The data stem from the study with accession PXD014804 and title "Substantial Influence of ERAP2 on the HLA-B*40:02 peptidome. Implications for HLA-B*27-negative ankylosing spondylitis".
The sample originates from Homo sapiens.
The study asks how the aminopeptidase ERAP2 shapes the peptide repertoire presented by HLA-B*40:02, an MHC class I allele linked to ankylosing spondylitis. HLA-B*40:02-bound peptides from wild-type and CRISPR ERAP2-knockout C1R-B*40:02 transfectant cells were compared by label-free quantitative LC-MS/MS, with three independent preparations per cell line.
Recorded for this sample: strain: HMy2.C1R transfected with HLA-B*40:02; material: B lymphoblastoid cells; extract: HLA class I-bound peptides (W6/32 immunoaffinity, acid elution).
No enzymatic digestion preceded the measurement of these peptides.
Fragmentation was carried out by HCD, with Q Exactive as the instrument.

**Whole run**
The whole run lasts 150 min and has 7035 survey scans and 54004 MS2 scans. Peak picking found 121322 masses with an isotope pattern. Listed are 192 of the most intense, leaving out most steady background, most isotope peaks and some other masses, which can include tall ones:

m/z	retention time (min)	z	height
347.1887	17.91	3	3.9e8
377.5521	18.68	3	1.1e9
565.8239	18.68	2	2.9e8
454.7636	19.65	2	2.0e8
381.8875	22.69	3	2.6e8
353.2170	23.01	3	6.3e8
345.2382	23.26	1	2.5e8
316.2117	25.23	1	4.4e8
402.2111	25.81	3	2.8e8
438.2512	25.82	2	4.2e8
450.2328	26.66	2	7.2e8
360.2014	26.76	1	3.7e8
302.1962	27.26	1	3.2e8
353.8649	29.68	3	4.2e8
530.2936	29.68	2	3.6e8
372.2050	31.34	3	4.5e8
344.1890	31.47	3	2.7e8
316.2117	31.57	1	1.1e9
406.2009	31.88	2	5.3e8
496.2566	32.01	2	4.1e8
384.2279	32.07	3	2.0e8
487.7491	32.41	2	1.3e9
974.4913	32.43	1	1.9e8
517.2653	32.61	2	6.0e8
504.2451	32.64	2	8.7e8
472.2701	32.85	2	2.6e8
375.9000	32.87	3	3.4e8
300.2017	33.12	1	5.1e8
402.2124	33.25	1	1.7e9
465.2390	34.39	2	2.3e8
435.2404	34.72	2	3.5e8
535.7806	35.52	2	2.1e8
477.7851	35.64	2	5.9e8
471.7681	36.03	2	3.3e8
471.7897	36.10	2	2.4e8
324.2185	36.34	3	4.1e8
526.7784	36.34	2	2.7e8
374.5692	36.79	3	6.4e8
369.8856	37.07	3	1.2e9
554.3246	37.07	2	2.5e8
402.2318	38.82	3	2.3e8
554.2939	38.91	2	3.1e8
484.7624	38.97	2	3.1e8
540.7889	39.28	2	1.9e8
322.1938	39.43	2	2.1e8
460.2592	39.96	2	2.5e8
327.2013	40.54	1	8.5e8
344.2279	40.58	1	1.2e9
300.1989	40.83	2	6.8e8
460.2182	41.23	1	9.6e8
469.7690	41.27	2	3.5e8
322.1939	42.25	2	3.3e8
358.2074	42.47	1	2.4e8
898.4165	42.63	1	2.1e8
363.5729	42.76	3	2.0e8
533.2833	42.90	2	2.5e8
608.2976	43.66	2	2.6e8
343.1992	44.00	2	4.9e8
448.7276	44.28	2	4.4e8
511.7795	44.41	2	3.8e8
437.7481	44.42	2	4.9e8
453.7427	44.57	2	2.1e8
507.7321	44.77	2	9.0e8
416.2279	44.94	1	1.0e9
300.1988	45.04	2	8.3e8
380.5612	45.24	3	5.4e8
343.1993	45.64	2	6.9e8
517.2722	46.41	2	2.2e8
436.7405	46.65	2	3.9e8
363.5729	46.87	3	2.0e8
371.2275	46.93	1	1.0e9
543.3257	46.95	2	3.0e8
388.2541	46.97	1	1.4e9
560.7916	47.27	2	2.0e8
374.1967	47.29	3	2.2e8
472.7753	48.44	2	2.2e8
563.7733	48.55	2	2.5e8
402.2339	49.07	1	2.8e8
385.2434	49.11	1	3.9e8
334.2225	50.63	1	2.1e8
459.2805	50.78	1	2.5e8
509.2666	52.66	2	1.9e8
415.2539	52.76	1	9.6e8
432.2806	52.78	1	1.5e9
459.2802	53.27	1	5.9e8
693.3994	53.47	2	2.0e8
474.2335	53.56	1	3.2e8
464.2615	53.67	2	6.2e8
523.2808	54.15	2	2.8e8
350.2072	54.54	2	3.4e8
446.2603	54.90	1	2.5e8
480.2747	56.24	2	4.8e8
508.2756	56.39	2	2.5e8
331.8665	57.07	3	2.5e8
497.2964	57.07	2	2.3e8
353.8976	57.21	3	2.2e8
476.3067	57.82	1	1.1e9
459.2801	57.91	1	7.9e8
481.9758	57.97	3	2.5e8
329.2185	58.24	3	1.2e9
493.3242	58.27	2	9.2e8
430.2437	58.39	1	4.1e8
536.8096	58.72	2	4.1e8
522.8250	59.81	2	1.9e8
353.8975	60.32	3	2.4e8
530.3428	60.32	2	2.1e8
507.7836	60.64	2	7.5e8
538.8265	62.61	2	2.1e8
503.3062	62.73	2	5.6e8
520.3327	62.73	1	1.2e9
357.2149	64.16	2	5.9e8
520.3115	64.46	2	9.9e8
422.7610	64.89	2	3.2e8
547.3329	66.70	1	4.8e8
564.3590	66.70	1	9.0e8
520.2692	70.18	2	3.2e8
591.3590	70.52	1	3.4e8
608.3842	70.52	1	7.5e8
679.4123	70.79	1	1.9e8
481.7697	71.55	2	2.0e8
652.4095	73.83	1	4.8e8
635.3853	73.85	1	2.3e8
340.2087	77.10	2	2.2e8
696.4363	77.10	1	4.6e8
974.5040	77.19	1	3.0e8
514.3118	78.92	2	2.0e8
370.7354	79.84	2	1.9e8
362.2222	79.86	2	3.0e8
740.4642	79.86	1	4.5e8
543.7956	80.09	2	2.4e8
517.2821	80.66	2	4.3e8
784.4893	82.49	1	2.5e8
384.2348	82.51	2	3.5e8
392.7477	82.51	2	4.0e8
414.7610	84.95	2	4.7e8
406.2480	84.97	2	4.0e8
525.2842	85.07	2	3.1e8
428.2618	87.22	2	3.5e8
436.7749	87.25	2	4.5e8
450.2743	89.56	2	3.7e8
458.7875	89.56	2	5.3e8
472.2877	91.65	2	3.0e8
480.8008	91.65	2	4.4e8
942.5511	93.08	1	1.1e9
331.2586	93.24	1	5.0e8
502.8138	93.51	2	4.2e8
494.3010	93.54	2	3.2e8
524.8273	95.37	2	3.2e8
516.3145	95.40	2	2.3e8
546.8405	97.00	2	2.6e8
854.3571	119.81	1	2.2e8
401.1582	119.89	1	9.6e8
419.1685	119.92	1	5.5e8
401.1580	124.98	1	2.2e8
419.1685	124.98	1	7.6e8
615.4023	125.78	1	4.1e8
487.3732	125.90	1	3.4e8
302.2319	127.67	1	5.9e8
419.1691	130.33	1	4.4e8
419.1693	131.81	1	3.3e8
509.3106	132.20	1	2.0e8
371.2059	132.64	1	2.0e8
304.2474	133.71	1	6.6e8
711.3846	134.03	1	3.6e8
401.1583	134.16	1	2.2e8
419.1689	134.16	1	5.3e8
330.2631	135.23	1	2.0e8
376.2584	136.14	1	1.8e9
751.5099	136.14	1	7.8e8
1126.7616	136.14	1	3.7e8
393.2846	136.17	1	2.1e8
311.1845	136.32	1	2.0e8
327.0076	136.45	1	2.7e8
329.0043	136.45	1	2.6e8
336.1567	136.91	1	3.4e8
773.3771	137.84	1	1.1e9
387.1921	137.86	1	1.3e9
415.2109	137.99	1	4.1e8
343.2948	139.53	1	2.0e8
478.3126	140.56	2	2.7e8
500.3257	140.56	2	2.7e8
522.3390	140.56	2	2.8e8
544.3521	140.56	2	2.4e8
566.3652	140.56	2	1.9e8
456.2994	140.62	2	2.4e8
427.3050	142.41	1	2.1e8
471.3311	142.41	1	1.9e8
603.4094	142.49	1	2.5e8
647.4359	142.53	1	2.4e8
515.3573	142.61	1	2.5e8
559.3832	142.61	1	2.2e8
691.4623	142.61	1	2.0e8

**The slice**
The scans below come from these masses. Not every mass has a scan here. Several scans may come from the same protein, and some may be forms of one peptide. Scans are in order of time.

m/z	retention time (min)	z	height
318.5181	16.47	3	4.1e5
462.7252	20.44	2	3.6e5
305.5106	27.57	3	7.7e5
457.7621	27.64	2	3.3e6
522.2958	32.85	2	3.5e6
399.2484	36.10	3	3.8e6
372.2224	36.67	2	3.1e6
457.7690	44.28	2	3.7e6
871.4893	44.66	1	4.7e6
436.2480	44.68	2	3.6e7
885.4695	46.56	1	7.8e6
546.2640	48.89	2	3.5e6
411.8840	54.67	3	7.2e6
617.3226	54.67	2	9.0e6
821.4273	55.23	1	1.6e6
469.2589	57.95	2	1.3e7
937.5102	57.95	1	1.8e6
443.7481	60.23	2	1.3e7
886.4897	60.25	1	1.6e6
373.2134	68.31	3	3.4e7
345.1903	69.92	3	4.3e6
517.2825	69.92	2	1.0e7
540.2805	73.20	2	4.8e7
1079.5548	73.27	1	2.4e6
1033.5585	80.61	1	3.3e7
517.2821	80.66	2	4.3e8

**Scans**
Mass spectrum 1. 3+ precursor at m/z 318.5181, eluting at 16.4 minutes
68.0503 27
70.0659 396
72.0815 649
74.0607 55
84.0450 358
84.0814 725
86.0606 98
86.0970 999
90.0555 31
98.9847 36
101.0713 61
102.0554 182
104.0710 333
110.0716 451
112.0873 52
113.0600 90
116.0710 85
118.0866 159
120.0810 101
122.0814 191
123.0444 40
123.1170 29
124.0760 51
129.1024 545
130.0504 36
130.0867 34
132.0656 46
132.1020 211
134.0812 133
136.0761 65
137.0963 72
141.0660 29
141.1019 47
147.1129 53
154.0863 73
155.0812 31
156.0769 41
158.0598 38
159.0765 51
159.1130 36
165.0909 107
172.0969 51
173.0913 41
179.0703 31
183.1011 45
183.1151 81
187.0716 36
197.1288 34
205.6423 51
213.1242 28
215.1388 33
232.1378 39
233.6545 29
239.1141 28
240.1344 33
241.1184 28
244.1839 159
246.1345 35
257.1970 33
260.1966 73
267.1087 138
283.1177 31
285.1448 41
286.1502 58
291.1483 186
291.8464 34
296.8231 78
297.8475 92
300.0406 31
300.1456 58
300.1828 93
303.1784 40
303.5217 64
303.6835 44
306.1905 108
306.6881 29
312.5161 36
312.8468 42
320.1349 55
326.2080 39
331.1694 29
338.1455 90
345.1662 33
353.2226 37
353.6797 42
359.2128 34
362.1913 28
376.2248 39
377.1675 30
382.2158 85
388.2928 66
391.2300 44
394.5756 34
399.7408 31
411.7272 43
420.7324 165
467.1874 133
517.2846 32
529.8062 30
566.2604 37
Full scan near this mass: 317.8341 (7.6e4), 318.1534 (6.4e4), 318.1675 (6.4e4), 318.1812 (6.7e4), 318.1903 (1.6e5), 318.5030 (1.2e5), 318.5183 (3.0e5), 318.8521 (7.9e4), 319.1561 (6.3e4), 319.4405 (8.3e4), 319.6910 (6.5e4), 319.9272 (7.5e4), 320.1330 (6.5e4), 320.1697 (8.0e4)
Best hit: HEAEVKKL - 0.99
Source protein: Coiled-coil domain-containing protein 102A (CCDC102A, Q96A19)
Fragment annotation:
72.0815	imm V
84.0450	imm E-H2O
84.0814	imm K-NH3
86.0970	imm L/I
102.0554	imm E
110.0716	imm H
132.1020	y1
239.1141	a2
244.1839	y4++
260.1966	y2
267.1087	b2
312.5161	precursor-H2O+++
312.8468	precursor-NH3+++
320.1349	b3-H2O
338.1455	b3
388.2928	y3
399.7408	y7-H2O++
411.7272	b7++
467.1874	b4
566.2604	b5

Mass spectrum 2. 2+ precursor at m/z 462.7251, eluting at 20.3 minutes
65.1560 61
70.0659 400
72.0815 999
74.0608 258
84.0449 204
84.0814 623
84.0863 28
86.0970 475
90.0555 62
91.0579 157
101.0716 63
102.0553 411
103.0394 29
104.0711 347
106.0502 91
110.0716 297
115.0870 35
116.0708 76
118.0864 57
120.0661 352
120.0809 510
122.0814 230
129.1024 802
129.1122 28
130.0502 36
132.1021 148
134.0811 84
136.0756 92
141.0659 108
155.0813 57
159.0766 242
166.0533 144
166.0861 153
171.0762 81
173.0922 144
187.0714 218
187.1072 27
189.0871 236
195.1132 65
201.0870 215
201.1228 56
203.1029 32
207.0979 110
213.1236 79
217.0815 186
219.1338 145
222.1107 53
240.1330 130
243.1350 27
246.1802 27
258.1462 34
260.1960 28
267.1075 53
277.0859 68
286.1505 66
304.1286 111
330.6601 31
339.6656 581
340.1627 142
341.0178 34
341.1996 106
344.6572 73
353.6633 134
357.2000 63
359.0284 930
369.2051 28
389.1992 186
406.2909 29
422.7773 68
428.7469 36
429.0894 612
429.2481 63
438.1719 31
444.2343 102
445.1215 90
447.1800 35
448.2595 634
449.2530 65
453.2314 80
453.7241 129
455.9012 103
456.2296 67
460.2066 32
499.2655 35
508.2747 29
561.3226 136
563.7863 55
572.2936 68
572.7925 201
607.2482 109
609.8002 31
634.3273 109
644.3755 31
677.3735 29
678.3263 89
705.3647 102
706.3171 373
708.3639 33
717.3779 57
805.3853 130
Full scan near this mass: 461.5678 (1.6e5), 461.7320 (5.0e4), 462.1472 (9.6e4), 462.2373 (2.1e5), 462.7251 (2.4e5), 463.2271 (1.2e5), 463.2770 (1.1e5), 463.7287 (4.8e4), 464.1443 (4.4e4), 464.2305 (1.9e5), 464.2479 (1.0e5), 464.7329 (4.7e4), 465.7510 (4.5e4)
Best hit: SESRM[Oxidation]VVT - 0.95
Source protein: General transcription factor II-I (GTF2I, P78347)
Fragment annotation:
72.0815	imm V
74.0608	imm T
84.0449	imm E-H2O
102.0553	y1-H2O
120.0661	y1
129.1122	imm R
189.0871	a2
201.1228	y2-H2O
217.0815	b2
219.1338	y2
304.1286	b5++
344.6572	b6-H2O++
353.6633	b6++
453.7241	precursor-H2O++
607.2482	b5
644.3755	y6-CH4SO
678.3263	a6
706.3171	b6
708.3639	y6
805.3853	b7

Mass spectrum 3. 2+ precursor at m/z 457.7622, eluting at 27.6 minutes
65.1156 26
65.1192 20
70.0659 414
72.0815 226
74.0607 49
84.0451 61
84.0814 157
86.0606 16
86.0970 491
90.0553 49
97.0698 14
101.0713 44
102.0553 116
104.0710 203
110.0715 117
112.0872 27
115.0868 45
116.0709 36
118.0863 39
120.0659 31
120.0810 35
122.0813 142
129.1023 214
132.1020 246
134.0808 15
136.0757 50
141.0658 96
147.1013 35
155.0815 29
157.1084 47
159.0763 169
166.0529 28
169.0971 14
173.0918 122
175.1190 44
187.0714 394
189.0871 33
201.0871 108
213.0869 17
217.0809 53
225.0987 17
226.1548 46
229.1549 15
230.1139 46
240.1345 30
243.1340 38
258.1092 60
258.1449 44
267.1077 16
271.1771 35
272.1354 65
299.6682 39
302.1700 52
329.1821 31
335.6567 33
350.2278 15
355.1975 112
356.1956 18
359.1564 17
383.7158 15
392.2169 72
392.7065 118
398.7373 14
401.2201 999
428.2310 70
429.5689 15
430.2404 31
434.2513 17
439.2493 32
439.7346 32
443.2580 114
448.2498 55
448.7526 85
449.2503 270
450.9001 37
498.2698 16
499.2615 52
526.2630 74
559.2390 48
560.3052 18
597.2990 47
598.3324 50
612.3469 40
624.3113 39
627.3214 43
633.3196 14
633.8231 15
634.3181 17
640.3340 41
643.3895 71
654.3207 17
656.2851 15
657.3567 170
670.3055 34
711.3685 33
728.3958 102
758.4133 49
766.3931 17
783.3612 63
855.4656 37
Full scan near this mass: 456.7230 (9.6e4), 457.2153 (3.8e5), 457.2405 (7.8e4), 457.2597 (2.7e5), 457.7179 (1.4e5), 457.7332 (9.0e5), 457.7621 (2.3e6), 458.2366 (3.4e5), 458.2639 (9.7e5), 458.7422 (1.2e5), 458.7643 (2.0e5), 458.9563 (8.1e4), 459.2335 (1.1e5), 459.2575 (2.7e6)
Best hit: RDGVAQRL - 0.90
Source protein: Interferon-induced 35 kDa protein (IFI35, P80217)
Fragment annotation:
72.0815	imm V
84.0451	imm Q-NH3
86.0970	imm L/I
101.0713	imm Q
112.0872	imm R-NH3
132.1020	y1
271.1771	y2-NH3
272.1354	b2
356.1956	int GVAQ
392.2169	b7++
448.7526	precursor-H2O++
449.2503	precursor-NH3++
499.2615	b5
627.3214	b6
643.3895	y6
758.4133	y7
766.3931	b7-NH3

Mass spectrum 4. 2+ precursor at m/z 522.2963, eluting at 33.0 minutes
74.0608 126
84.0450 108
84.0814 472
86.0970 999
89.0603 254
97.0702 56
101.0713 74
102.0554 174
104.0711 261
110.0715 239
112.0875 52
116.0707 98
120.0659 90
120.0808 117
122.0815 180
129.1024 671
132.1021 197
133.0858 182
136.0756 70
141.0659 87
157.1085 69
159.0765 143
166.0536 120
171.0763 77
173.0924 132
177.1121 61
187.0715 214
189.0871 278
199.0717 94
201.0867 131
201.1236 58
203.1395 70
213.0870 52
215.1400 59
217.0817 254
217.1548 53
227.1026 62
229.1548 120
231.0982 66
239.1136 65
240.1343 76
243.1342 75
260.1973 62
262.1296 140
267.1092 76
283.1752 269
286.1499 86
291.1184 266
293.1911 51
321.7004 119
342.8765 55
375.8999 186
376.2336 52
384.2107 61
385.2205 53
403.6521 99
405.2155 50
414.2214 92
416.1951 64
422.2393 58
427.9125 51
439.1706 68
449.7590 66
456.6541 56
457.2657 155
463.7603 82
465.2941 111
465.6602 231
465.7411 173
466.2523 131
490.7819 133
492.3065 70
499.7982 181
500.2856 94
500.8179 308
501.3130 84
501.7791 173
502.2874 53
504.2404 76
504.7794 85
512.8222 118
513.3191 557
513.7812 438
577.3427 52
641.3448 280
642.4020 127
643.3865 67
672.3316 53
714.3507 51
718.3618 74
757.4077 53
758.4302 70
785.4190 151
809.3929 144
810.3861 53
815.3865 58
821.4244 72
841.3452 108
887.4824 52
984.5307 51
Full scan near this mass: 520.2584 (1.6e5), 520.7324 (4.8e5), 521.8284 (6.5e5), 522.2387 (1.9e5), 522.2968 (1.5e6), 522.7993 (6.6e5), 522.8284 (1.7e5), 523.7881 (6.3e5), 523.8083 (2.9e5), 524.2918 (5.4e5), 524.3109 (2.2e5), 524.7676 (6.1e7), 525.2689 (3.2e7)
Best hit: no confident match

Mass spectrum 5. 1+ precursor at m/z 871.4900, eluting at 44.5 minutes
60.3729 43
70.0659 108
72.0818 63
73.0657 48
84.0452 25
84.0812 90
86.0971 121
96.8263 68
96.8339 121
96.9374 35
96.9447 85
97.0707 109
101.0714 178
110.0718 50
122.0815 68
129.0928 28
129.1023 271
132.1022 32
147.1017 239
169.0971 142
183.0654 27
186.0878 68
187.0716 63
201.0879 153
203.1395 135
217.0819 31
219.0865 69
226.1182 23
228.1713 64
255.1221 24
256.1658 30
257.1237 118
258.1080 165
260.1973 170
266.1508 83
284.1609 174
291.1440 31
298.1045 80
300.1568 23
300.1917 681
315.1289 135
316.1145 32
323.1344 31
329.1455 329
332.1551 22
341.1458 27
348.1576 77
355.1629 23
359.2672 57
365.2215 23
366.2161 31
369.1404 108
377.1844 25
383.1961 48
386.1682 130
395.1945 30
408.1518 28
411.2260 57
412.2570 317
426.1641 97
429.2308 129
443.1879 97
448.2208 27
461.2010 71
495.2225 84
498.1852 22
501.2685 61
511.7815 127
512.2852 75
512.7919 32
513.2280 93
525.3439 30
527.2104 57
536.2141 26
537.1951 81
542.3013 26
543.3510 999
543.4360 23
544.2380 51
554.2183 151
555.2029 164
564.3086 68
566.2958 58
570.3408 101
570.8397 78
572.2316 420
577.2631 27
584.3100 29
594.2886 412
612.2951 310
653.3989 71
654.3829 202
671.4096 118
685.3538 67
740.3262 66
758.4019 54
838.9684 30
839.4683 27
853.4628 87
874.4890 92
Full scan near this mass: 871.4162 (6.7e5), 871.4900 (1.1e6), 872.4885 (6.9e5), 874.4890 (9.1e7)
Best hit: AEQPSVKL - 0.98
Source protein: E3 ubiquitin-protein ligase TRAF7 (TRAF7, Q6Q0C0)
Fragment annotation:
70.0659	imm P
72.0818	imm V
84.0452	imm E-H2O
84.0812	imm K-NH3
86.0971	imm L/I
101.0714	imm Q
132.1022	y1
201.0879	b2
260.1973	y2
266.1508	int PSV-H2O
284.1609	int PSV
329.1455	b3
355.1629	int EQP
359.2672	y3
412.2570	int PSVK
495.2225	b5-H2O
513.2280	b5
525.3439	y5-H2O
543.3510	y5
594.2886	b6-H2O
612.2951	b6
653.3989	y6-H2O
654.3829	y6-NH3
671.4096	y6

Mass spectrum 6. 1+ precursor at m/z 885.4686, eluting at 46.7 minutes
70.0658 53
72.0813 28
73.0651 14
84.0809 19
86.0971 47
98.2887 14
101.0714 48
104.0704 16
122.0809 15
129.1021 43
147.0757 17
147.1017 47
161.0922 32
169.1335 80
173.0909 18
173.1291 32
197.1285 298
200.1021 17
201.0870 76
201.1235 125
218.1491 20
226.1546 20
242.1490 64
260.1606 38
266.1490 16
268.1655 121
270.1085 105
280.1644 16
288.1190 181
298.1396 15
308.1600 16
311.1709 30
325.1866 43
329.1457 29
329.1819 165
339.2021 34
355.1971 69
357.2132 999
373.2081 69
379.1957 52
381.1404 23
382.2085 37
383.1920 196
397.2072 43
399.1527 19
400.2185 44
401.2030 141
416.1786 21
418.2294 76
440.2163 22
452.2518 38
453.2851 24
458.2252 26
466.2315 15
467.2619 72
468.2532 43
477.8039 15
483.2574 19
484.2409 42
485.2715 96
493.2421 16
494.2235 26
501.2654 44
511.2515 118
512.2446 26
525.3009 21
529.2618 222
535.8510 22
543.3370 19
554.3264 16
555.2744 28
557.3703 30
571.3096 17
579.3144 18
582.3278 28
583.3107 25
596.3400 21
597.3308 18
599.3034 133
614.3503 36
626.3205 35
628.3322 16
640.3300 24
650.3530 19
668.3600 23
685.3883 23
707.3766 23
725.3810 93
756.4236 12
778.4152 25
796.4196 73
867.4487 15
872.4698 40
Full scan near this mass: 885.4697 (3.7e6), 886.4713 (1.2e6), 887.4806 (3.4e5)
Best hit: AESLQPVAA - 0.99
Source protein: Biorientation of chromosomes in cell division protein 1-like 1 (BOD1L1, Q8NFC6)
Fragment annotation:
70.0658	imm P
72.0813	imm V
86.0971	imm L/I
101.0714	imm Q
161.0922	y2
169.1335	int PV-CO
173.0909	a2
173.1291	int SL-CO
197.1285	int PV
201.0870	b2
201.1235	int SL
242.1490	y3-H2O
260.1606	y3
268.1655	int PVA
288.1190	b3
311.1709	int SLQ-H2O
325.1866	int QPV
329.1819	int SLQ
339.2021	y4-H2O
357.2132	y4
373.2081	a4
383.1920	b4-H2O
401.2030	b4
458.2252	int ESLQ
485.2715	y5
501.2654	a5
511.2515	b5-H2O
529.2618	b5
626.3205	b6
668.3600	y7-NH3
685.3883	y7
707.3766	b7-H2O
725.3810	b7
778.4152	b8-H2O
796.4196	b8

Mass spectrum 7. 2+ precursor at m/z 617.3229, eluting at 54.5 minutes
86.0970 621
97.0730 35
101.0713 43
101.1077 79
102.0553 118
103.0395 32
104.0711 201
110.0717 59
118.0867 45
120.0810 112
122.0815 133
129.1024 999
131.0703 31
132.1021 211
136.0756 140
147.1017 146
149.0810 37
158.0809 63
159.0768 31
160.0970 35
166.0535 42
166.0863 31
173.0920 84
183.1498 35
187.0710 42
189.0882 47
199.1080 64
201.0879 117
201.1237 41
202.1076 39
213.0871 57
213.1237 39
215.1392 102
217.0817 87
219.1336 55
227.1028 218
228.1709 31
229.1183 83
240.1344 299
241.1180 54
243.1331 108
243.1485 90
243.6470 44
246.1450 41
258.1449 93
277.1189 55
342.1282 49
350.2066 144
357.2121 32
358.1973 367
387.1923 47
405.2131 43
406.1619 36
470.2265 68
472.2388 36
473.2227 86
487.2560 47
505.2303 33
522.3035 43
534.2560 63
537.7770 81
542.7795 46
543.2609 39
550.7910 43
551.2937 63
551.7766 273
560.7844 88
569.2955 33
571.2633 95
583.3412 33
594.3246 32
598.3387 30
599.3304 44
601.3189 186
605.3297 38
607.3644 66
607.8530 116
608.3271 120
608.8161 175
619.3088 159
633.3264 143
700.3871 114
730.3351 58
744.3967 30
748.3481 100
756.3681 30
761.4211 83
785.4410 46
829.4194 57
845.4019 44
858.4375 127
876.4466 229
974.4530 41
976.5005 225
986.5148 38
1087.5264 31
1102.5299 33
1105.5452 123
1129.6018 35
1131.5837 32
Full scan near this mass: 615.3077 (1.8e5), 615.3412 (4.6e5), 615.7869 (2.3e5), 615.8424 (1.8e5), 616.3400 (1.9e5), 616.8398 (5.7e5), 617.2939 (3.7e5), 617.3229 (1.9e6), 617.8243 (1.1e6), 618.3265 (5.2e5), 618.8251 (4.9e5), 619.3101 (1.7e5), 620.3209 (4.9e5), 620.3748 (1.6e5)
Best hit: KEFEVKDPEL - 0.99
Source protein: ATP-dependent RNA helicase DDX24 (DDX24, Q9GZR7)
Fragment annotation:
86.0970	imm L/I
101.1077	a1
102.0553	imm E
120.0810	imm F
132.1021	y1
199.1080	int PE-CO
201.1237	int EV-CO
213.0871	int DP
227.1028	int PE
228.1709	int VK
229.1183	int EV
240.1344	b2-H2O
241.1180	b2-NH3
243.1331	y2-H2O
258.1449	b2
277.1189	int EF
342.1282	int DPE
357.2121	int EVK
358.1973	y3
405.2131	b3
406.1619	int EFE
470.2265	int KDPE
472.2388	int EVKD
473.2227	y4
487.2560	b8++
505.2303	int EFEV
534.2560	b4
543.2609	b9-NH3++
551.7766	b9++
601.3189	y5
605.3297	a5
608.8161	precursor-NH3++
633.3264	b5
700.3871	y6
744.3967	b6-NH3
761.4211	b6
858.4375	b7-H2O
876.4466	b7
976.5005	y8
1087.5264	y9-H2O
1102.5299	b9
1105.5452	y9

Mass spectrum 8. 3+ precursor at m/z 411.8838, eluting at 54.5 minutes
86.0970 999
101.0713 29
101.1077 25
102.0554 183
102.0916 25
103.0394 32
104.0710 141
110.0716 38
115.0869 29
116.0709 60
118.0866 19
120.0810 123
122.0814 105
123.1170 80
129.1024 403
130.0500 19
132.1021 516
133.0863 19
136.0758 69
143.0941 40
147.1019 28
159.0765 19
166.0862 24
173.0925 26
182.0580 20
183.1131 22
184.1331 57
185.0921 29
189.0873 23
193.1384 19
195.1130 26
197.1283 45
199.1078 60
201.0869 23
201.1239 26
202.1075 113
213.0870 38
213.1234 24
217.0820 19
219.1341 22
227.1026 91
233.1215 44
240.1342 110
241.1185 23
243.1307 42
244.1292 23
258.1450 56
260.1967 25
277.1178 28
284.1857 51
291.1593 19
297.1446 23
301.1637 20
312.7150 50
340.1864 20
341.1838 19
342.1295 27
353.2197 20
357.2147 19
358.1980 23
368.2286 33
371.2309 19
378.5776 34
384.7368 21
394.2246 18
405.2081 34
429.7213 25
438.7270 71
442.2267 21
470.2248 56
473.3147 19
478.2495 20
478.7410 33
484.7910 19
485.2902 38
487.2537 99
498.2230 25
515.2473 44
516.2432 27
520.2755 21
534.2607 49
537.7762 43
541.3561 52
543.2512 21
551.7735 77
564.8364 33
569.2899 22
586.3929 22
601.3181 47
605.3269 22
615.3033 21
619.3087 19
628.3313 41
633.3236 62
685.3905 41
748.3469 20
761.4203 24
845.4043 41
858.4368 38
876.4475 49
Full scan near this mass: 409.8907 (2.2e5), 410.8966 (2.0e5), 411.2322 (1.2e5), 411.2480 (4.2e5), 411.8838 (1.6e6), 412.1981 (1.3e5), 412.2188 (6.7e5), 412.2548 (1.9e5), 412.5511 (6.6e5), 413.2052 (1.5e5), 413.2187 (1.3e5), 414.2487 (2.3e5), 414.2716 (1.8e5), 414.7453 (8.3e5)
Same neutral mass as scan 7, at another charge and at about the same time. The peaks in common include scan 7's b5, b6, b7, b8++, b9++, y1, y3 and y5.
Best hit: KEFEVKDPEL - 0.99
Source protein: ATP-dependent RNA helicase DDX24 (DDX24, Q9GZR7)
Fragment annotation:
86.0970	imm L/I
101.1077	a1
102.0554	imm E
120.0810	imm F
132.1021	y1
185.0921	int DP-CO
199.1078	int PE-CO
213.0870	int DP
227.1026	int PE
240.1342	b2-H2O
241.1185	b2-NH3
244.1292	int KD
258.1450	b2
277.1178	int EF
301.1637	y5++
340.1864	y3-H2O
341.1838	int KDP
342.1295	int DPE
357.2147	int EVK
358.1980	y3
429.7213	b7-H2O++
438.7270	b7++
470.2248	int KDPE
478.2495	b8-H2O++
478.7410	b8-NH3++
487.2537	b8++
516.2432	b4-H2O
534.2607	b4
551.7735	b9++
601.3181	y5
605.3269	a5
633.3236	b5
761.4203	b6
858.4368	b7-H2O
876.4475	b7

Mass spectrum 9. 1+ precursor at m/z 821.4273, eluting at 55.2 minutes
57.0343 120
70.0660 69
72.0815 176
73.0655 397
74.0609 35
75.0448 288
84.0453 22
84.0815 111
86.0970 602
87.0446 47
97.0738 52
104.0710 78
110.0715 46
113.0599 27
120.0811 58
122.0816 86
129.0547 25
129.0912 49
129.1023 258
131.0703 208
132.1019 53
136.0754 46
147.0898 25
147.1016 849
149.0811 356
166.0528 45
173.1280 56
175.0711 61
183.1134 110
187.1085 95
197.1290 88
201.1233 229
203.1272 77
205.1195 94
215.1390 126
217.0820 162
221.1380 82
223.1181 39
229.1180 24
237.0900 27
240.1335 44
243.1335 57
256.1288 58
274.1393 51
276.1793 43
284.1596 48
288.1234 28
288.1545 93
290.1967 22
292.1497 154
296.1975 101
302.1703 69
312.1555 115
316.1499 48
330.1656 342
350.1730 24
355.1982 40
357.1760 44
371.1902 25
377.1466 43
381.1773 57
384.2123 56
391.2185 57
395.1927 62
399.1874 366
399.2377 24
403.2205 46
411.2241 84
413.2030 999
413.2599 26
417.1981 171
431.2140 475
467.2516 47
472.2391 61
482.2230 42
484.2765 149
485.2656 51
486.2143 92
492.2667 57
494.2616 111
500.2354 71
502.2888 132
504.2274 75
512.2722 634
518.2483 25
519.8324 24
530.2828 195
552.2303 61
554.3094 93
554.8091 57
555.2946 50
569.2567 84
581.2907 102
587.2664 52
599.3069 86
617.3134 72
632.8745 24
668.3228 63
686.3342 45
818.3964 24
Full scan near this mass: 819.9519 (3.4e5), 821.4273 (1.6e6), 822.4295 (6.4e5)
Best hit: TDITVSSV - 0.70 or LESTVSSV - 0.25
Source protein: Biorientation of chromosomes in cell division protein 1-like 1 (BOD1L1, Q8NFC6), if the peptide is right
Fragment annotation (first sequence):
72.0815	imm V
74.0609	a1
86.0970	imm L/I
187.1085	y2-H2O
205.1195	y2
217.0820	b2
274.1393	y3-H2O
288.1545	int TVS
292.1497	y3
302.1703	a3
330.1656	b3
391.2185	y4
403.2205	a4
413.2030	b4-H2O
431.2140	b4
492.2667	y5
502.2888	a5
512.2722	b5-H2O
530.2828	b5
599.3069	b6-H2O
617.3134	b6
686.3342	b7-H2O

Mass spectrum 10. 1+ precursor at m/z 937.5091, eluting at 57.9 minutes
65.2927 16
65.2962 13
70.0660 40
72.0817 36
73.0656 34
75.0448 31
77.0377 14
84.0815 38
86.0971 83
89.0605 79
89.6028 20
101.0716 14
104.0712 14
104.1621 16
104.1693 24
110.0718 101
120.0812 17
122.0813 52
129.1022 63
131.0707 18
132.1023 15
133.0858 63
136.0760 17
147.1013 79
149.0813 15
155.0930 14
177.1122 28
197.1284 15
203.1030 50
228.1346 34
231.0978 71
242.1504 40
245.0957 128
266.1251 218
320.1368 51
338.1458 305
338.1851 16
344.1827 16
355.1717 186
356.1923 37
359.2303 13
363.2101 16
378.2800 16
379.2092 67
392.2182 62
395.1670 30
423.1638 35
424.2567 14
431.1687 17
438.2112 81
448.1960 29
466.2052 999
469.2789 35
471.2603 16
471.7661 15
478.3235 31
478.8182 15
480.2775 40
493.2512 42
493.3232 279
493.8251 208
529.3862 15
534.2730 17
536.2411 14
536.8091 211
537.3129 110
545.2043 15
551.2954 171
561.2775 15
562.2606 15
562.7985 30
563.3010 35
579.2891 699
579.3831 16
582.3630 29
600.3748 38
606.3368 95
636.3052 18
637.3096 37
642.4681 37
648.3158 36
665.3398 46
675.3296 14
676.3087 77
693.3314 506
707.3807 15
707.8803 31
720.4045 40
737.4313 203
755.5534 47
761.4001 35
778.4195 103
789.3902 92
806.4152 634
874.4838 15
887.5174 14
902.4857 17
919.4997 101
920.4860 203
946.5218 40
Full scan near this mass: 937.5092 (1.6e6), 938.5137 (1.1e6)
Best hit: AEHQINLI - 0.99
Source protein: Small ribosomal subunit protein eS12 (RPS12, P25398)
Fragment annotation:
86.0971	imm L/I
101.0716	imm Q
110.0718	imm H
132.1023	y1
228.1346	int IN
242.1504	int QI
266.1251	int HQ
338.1458	b3
356.1923	int QIN
359.2303	y3
379.2092	int HQI
395.1670	int EHQ
438.2112	a4
448.1960	b4-H2O
466.2052	b4
469.2789	int QINL
493.2512	int HQIN
551.2954	a5
561.2775	b5-H2O
562.2606	b5-NH3
579.2891	b5
600.3748	y5
665.3398	a6
676.3087	b6-NH3
693.3314	b6
720.4045	y6-NH3
737.4313	y6
778.4195	a7
789.3902	b7-NH3
806.4152	b7
919.4997	precursor-H2O
920.4860	precursor-NH3

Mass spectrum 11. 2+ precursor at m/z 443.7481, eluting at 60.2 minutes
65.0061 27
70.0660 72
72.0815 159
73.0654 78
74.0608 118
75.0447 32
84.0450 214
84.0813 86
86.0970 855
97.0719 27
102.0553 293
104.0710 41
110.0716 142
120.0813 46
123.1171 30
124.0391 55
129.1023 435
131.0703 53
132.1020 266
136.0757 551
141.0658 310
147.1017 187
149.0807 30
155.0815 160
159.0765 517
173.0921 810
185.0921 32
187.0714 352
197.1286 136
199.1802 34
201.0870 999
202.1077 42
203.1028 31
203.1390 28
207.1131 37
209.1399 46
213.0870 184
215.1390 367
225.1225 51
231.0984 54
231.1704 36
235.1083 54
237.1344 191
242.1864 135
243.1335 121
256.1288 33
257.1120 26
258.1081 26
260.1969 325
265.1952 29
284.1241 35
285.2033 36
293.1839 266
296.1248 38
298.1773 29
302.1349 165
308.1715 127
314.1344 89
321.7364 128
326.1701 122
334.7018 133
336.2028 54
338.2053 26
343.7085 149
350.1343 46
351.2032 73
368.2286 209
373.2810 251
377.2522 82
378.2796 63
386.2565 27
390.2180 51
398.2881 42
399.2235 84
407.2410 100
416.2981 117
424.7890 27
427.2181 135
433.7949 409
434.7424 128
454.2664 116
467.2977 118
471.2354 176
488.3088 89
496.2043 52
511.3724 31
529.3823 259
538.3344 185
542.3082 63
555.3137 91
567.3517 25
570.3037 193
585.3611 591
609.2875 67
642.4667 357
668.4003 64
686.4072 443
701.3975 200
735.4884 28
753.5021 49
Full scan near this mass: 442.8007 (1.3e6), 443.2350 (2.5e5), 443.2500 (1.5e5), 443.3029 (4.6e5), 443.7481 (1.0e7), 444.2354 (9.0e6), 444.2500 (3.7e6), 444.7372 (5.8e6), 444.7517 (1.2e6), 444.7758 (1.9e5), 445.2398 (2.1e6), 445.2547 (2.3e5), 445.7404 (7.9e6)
Best hit: AETPDIKL - 0.99
Source protein: Small ribosomal subunit protein uS7 (RPS5, P46782)
Fragment annotation:
70.0660	imm P
74.0608	imm T
84.0450	imm E-H2O
84.0813	imm K-NH3
86.0970	imm L/I
102.0553	imm E
132.1020	y1
173.0921	a2
201.0870	b2
242.1864	y2-H2O
260.1969	y2
284.1241	b3-H2O
293.1839	y5++
296.1248	int TPD-H2O
302.1349	b3
314.1344	int TPD
326.1701	int PDI
334.7018	y6-H2O++
343.7085	y6++
373.2810	y3
399.2235	y7-H2O++
427.2181	int TPDI
434.7424	precursor-H2O++
454.2664	int PDIK
488.3088	y4
496.2043	b5-H2O
567.3517	y5-H2O
585.3611	y5
609.2875	b6-H2O
668.4003	y6-H2O
686.4072	y6
Probable second peptide in the scan: GEYAVHVL, charge 2, m/z 444.24; its peaks: b2 187.0714, y2 231.1704, b3 350.1343, y3 368.2286, y4 467.2977, y5 538.3344, y6 701.3975

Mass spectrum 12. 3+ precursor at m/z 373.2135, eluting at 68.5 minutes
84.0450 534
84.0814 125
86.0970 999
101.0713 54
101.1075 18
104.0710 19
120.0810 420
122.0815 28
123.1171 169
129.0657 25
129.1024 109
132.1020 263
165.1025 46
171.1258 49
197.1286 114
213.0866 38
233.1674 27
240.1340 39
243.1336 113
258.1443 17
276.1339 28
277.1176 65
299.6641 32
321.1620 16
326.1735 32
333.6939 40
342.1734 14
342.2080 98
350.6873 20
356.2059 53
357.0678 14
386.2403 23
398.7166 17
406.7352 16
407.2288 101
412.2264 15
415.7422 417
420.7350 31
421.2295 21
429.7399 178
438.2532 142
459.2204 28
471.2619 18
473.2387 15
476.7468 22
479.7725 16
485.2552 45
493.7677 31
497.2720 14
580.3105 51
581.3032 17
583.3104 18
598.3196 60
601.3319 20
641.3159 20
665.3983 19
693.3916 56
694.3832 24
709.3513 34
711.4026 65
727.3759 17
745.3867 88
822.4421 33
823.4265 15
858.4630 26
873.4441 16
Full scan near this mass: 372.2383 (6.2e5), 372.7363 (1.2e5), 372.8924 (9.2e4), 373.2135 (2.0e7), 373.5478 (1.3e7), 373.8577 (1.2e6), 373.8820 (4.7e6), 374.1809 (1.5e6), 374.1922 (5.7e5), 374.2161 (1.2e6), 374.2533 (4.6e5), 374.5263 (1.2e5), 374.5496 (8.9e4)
Best hit: none found

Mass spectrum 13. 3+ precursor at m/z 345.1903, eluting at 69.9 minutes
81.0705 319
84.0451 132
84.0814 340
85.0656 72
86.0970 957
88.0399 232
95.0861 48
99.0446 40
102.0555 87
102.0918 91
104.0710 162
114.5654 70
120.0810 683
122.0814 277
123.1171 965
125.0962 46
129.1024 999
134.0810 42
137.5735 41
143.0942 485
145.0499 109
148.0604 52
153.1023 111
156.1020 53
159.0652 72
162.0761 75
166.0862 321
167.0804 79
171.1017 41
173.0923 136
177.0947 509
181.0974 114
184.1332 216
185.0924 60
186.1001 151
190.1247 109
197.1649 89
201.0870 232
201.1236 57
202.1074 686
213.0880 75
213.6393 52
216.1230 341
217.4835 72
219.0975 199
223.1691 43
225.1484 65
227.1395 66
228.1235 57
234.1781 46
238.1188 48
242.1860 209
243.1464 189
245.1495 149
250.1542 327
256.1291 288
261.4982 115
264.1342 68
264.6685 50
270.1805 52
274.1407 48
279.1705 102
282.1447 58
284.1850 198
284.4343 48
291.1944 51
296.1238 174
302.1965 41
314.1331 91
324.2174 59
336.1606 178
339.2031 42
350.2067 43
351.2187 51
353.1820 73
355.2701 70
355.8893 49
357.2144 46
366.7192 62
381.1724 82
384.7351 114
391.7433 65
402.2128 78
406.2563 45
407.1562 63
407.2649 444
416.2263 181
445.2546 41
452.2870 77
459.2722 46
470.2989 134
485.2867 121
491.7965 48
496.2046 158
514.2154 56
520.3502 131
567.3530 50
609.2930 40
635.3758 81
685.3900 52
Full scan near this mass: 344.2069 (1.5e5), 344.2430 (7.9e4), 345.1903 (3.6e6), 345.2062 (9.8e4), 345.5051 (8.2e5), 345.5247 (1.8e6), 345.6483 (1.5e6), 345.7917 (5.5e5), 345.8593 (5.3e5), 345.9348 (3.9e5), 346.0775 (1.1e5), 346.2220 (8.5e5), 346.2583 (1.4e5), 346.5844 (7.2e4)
Relative to scan 11, the neutral mass is about 147.07 Da heavier. The peaks in common include that scan's b2. Moved by the same mass, divided by the ion's charge: scan 11's y1 to 279.1705 (y2 here), y2 to 407.2649 (y3 here), y3 to 520.3502 (y4 here), y4 to 635.3758 (y5 here), y5++ to 366.7192 (y6++ here).
Best hit: AETPDIKLF - 0.99
Source protein: Small ribosomal subunit protein uS7 (RPS5, P46782)
Fragment annotation:
84.0451	imm E-H2O
84.0814	imm K-NH3
86.0970	imm L/I
88.0399	imm D
102.0555	imm E
120.0810	imm F
166.0862	y1
173.0923	a2
201.0870	b2
274.1407	a3
279.1705	y2
296.1238	int TPD-H2O
314.1331	int TPD
355.2701	int IKL
357.2144	int DIK
366.7192	y6++
407.2649	y3
470.2989	int DIKL
496.2046	b5-H2O
514.2154	b5
520.3502	y4
567.3530	int PDIKL
609.2930	b6-H2O
635.3758	y5

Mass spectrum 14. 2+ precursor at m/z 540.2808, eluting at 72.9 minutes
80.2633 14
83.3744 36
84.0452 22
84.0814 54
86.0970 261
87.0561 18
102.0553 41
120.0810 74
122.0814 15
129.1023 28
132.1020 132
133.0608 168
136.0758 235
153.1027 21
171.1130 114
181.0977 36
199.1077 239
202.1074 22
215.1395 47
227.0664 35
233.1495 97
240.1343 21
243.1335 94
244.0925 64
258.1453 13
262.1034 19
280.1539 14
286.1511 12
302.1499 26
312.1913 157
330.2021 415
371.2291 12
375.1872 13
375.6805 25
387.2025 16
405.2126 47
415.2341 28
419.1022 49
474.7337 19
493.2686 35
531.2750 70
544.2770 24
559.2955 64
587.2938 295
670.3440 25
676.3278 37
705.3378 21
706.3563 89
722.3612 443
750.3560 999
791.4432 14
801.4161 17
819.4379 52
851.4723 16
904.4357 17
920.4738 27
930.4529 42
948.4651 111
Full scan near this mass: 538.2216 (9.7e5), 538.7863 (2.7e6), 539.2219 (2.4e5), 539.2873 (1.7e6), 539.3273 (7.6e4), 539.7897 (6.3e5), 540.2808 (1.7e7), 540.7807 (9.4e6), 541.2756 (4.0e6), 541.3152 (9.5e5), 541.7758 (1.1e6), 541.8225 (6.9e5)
Best hit: REGPFYPTL - 0.99
Source protein: Malignant T-cell-amplified sequence 1 (MCTS1, Q9ULC4)
Fragment annotation:
84.0452	imm E-H2O
86.0970	imm L/I
102.0553	imm E
120.0810	imm F
132.1020	y1
136.0758	imm Y
171.1130	int PT-CO
181.0977	int PT-H2O
199.1077	int PT
215.1395	y2-H2O
233.1495	y2
286.1511	b2
302.1499	int GPF
312.1913	y3-H2O
330.2021	y3
375.6805	b6++
474.7337	b8++
493.2686	y4
531.2750	precursor-H2O++
559.2955	a5
587.2938	b5
722.3612	a6
750.3560	b6
930.4529	b8-H2O
948.4651	b8
Probable second peptide in the scan: KEFPGFLEN, charge 2, m/z 540.77; its peaks: y1 133.0608, b2 258.1453, y2 262.1034, y3 375.1872, b3 405.2126, y6 676.3278, b6 706.3563, b7 819.4379

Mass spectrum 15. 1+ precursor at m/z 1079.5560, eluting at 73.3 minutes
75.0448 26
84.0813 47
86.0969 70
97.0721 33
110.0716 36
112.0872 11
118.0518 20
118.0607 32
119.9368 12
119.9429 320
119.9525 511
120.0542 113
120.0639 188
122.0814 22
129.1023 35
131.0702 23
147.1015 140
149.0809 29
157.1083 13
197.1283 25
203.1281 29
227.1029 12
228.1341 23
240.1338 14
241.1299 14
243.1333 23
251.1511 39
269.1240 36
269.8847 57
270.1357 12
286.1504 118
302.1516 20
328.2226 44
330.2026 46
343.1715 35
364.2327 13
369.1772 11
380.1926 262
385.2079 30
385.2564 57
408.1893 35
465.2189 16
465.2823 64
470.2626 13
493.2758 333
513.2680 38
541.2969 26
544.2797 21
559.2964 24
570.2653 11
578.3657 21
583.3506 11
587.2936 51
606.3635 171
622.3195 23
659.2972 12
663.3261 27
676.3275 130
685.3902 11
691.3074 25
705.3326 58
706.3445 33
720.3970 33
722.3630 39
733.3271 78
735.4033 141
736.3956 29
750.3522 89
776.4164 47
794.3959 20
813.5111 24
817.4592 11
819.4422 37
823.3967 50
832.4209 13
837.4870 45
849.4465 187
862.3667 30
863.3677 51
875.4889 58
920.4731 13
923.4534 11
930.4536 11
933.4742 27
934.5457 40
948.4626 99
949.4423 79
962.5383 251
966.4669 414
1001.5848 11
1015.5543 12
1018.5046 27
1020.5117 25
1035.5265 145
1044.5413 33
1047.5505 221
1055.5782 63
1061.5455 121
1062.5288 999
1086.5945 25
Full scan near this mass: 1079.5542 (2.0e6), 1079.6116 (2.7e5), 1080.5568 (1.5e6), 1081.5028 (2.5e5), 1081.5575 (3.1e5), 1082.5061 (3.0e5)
The same neutral mass as scan 14, in a different charge state and at about the same time. The peaks in common include that scan's b2, b5, b6, b8 and y3.
Best hit: REGPFYPTL - 0.99
Source protein: Malignant T-cell-amplified sequence 1 (MCTS1, Q9ULC4)
Fragment annotation:
86.0969	imm L/I
112.0872	imm R-NH3
286.1504	b2
302.1516	int GPF
330.2026	y3
343.1715	b3
408.1893	int PFY
559.2964	a5
570.2653	b5-NH3
587.2936	b5
622.3195	y5-H2O
722.3630	a6
733.3271	b6-NH3
750.3522	b6
794.3959	y7
923.4534	y8
930.4536	b8-H2O
948.4626	b8
1061.5455	precursor-H2O
1062.5288	precursor-NH3

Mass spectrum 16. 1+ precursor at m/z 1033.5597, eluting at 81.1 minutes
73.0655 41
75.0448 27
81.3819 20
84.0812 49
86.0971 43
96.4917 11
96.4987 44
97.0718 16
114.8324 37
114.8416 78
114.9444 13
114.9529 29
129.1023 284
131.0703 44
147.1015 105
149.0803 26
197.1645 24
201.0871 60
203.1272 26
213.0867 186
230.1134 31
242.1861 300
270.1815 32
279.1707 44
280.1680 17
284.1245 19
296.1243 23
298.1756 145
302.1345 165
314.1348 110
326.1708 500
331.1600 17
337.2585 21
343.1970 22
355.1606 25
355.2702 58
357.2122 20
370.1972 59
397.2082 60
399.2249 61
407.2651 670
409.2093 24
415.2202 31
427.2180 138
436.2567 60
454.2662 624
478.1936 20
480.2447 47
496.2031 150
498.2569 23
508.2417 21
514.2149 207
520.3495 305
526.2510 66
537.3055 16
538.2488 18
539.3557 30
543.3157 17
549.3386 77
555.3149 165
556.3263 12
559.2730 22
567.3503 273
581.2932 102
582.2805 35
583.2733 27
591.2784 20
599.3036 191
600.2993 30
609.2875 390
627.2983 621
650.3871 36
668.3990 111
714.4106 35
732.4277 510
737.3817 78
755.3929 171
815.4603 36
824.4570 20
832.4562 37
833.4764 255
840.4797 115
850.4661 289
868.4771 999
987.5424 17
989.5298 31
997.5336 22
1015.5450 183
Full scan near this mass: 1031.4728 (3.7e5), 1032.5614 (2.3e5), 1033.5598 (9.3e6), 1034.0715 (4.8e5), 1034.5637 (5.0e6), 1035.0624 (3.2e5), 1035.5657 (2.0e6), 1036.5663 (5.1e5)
Same neutral mass as scan 13, at another charge, but 11 min later. Shared peaks include scan 13's b2, b5, y2, y3 and y4.
Best hit: AETPDIKLF - 0.99
Source protein: Small ribosomal subunit protein uS7 (RPS5, P46782)
Fragment annotation:
84.0812	imm K-NH3
86.0971	imm L/I
201.0871	b2
213.0867	int PD
242.1861	int IK
279.1707	y2
296.1243	int TPD-H2O
302.1345	b3
314.1348	int TPD
326.1708	int PDI
355.2702	int IKL
357.2122	int DIK
407.2651	y3
427.2180	int TPDI
454.2662	int PDIK
496.2031	b5-H2O
514.2149	b5
520.3495	y4
567.3503	int PDIKL
599.3036	a6
609.2875	b6-H2O
627.2983	b6
732.4277	y6
737.3817	b7-H2O
755.3929	b7
815.4603	y7-H2O
833.4764	y7
840.4797	a8
850.4661	b8-H2O
868.4771	b8
1015.5450	precursor-H2O

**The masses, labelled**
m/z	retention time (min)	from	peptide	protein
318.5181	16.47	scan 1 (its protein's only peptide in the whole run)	HEAEVKKL	CCDC102A (rests on one peptide)
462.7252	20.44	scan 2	SESRM[Oxidation]VVT	GTF2I
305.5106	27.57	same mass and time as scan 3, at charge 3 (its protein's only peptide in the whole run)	RDGVAQRL	IFI35 (rests on one peptide)
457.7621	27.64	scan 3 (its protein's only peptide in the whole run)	RDGVAQRL	IFI35 (rests on one peptide)
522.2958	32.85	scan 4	unlabelled	-
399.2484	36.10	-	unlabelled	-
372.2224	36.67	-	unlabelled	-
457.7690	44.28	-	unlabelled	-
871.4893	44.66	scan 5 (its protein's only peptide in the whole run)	AEQPSVKL	TRAF7 (rests on one peptide)
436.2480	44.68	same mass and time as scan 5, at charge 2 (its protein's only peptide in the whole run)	AEQPSVKL	TRAF7 (rests on one peptide)
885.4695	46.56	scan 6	AESLQPVAA	BOD1L1
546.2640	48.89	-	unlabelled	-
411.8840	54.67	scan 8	KEFEVKDPEL	DDX24
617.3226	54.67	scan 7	KEFEVKDPEL	DDX24
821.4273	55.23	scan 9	TDITVSSV (uncertain)	BOD1L1, if the peptide is right
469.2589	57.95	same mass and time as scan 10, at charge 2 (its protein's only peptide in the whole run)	AEHQINLI	RPS12 (rests on one peptide)
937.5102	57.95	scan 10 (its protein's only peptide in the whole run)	AEHQINLI	RPS12 (rests on one peptide)
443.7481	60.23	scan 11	AETPDIKL	RPS5
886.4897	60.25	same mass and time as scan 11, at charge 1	AETPDIKL	RPS5
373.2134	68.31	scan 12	unlabelled	-
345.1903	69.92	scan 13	AETPDIKLF	RPS5
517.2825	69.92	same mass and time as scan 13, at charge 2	AETPDIKLF	RPS5
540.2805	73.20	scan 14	REGPFYPTL	MCTS1
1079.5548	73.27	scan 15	REGPFYPTL	MCTS1
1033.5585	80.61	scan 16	AETPDIKLF	RPS5
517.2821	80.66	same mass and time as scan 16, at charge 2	AETPDIKLF	RPS5

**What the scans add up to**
- Scans 11, 13 and 16: 2 peptides of Small ribosomal subunit protein uS7 (RPS5, P46782). These scans cover residues 12-20 of its 204 residues.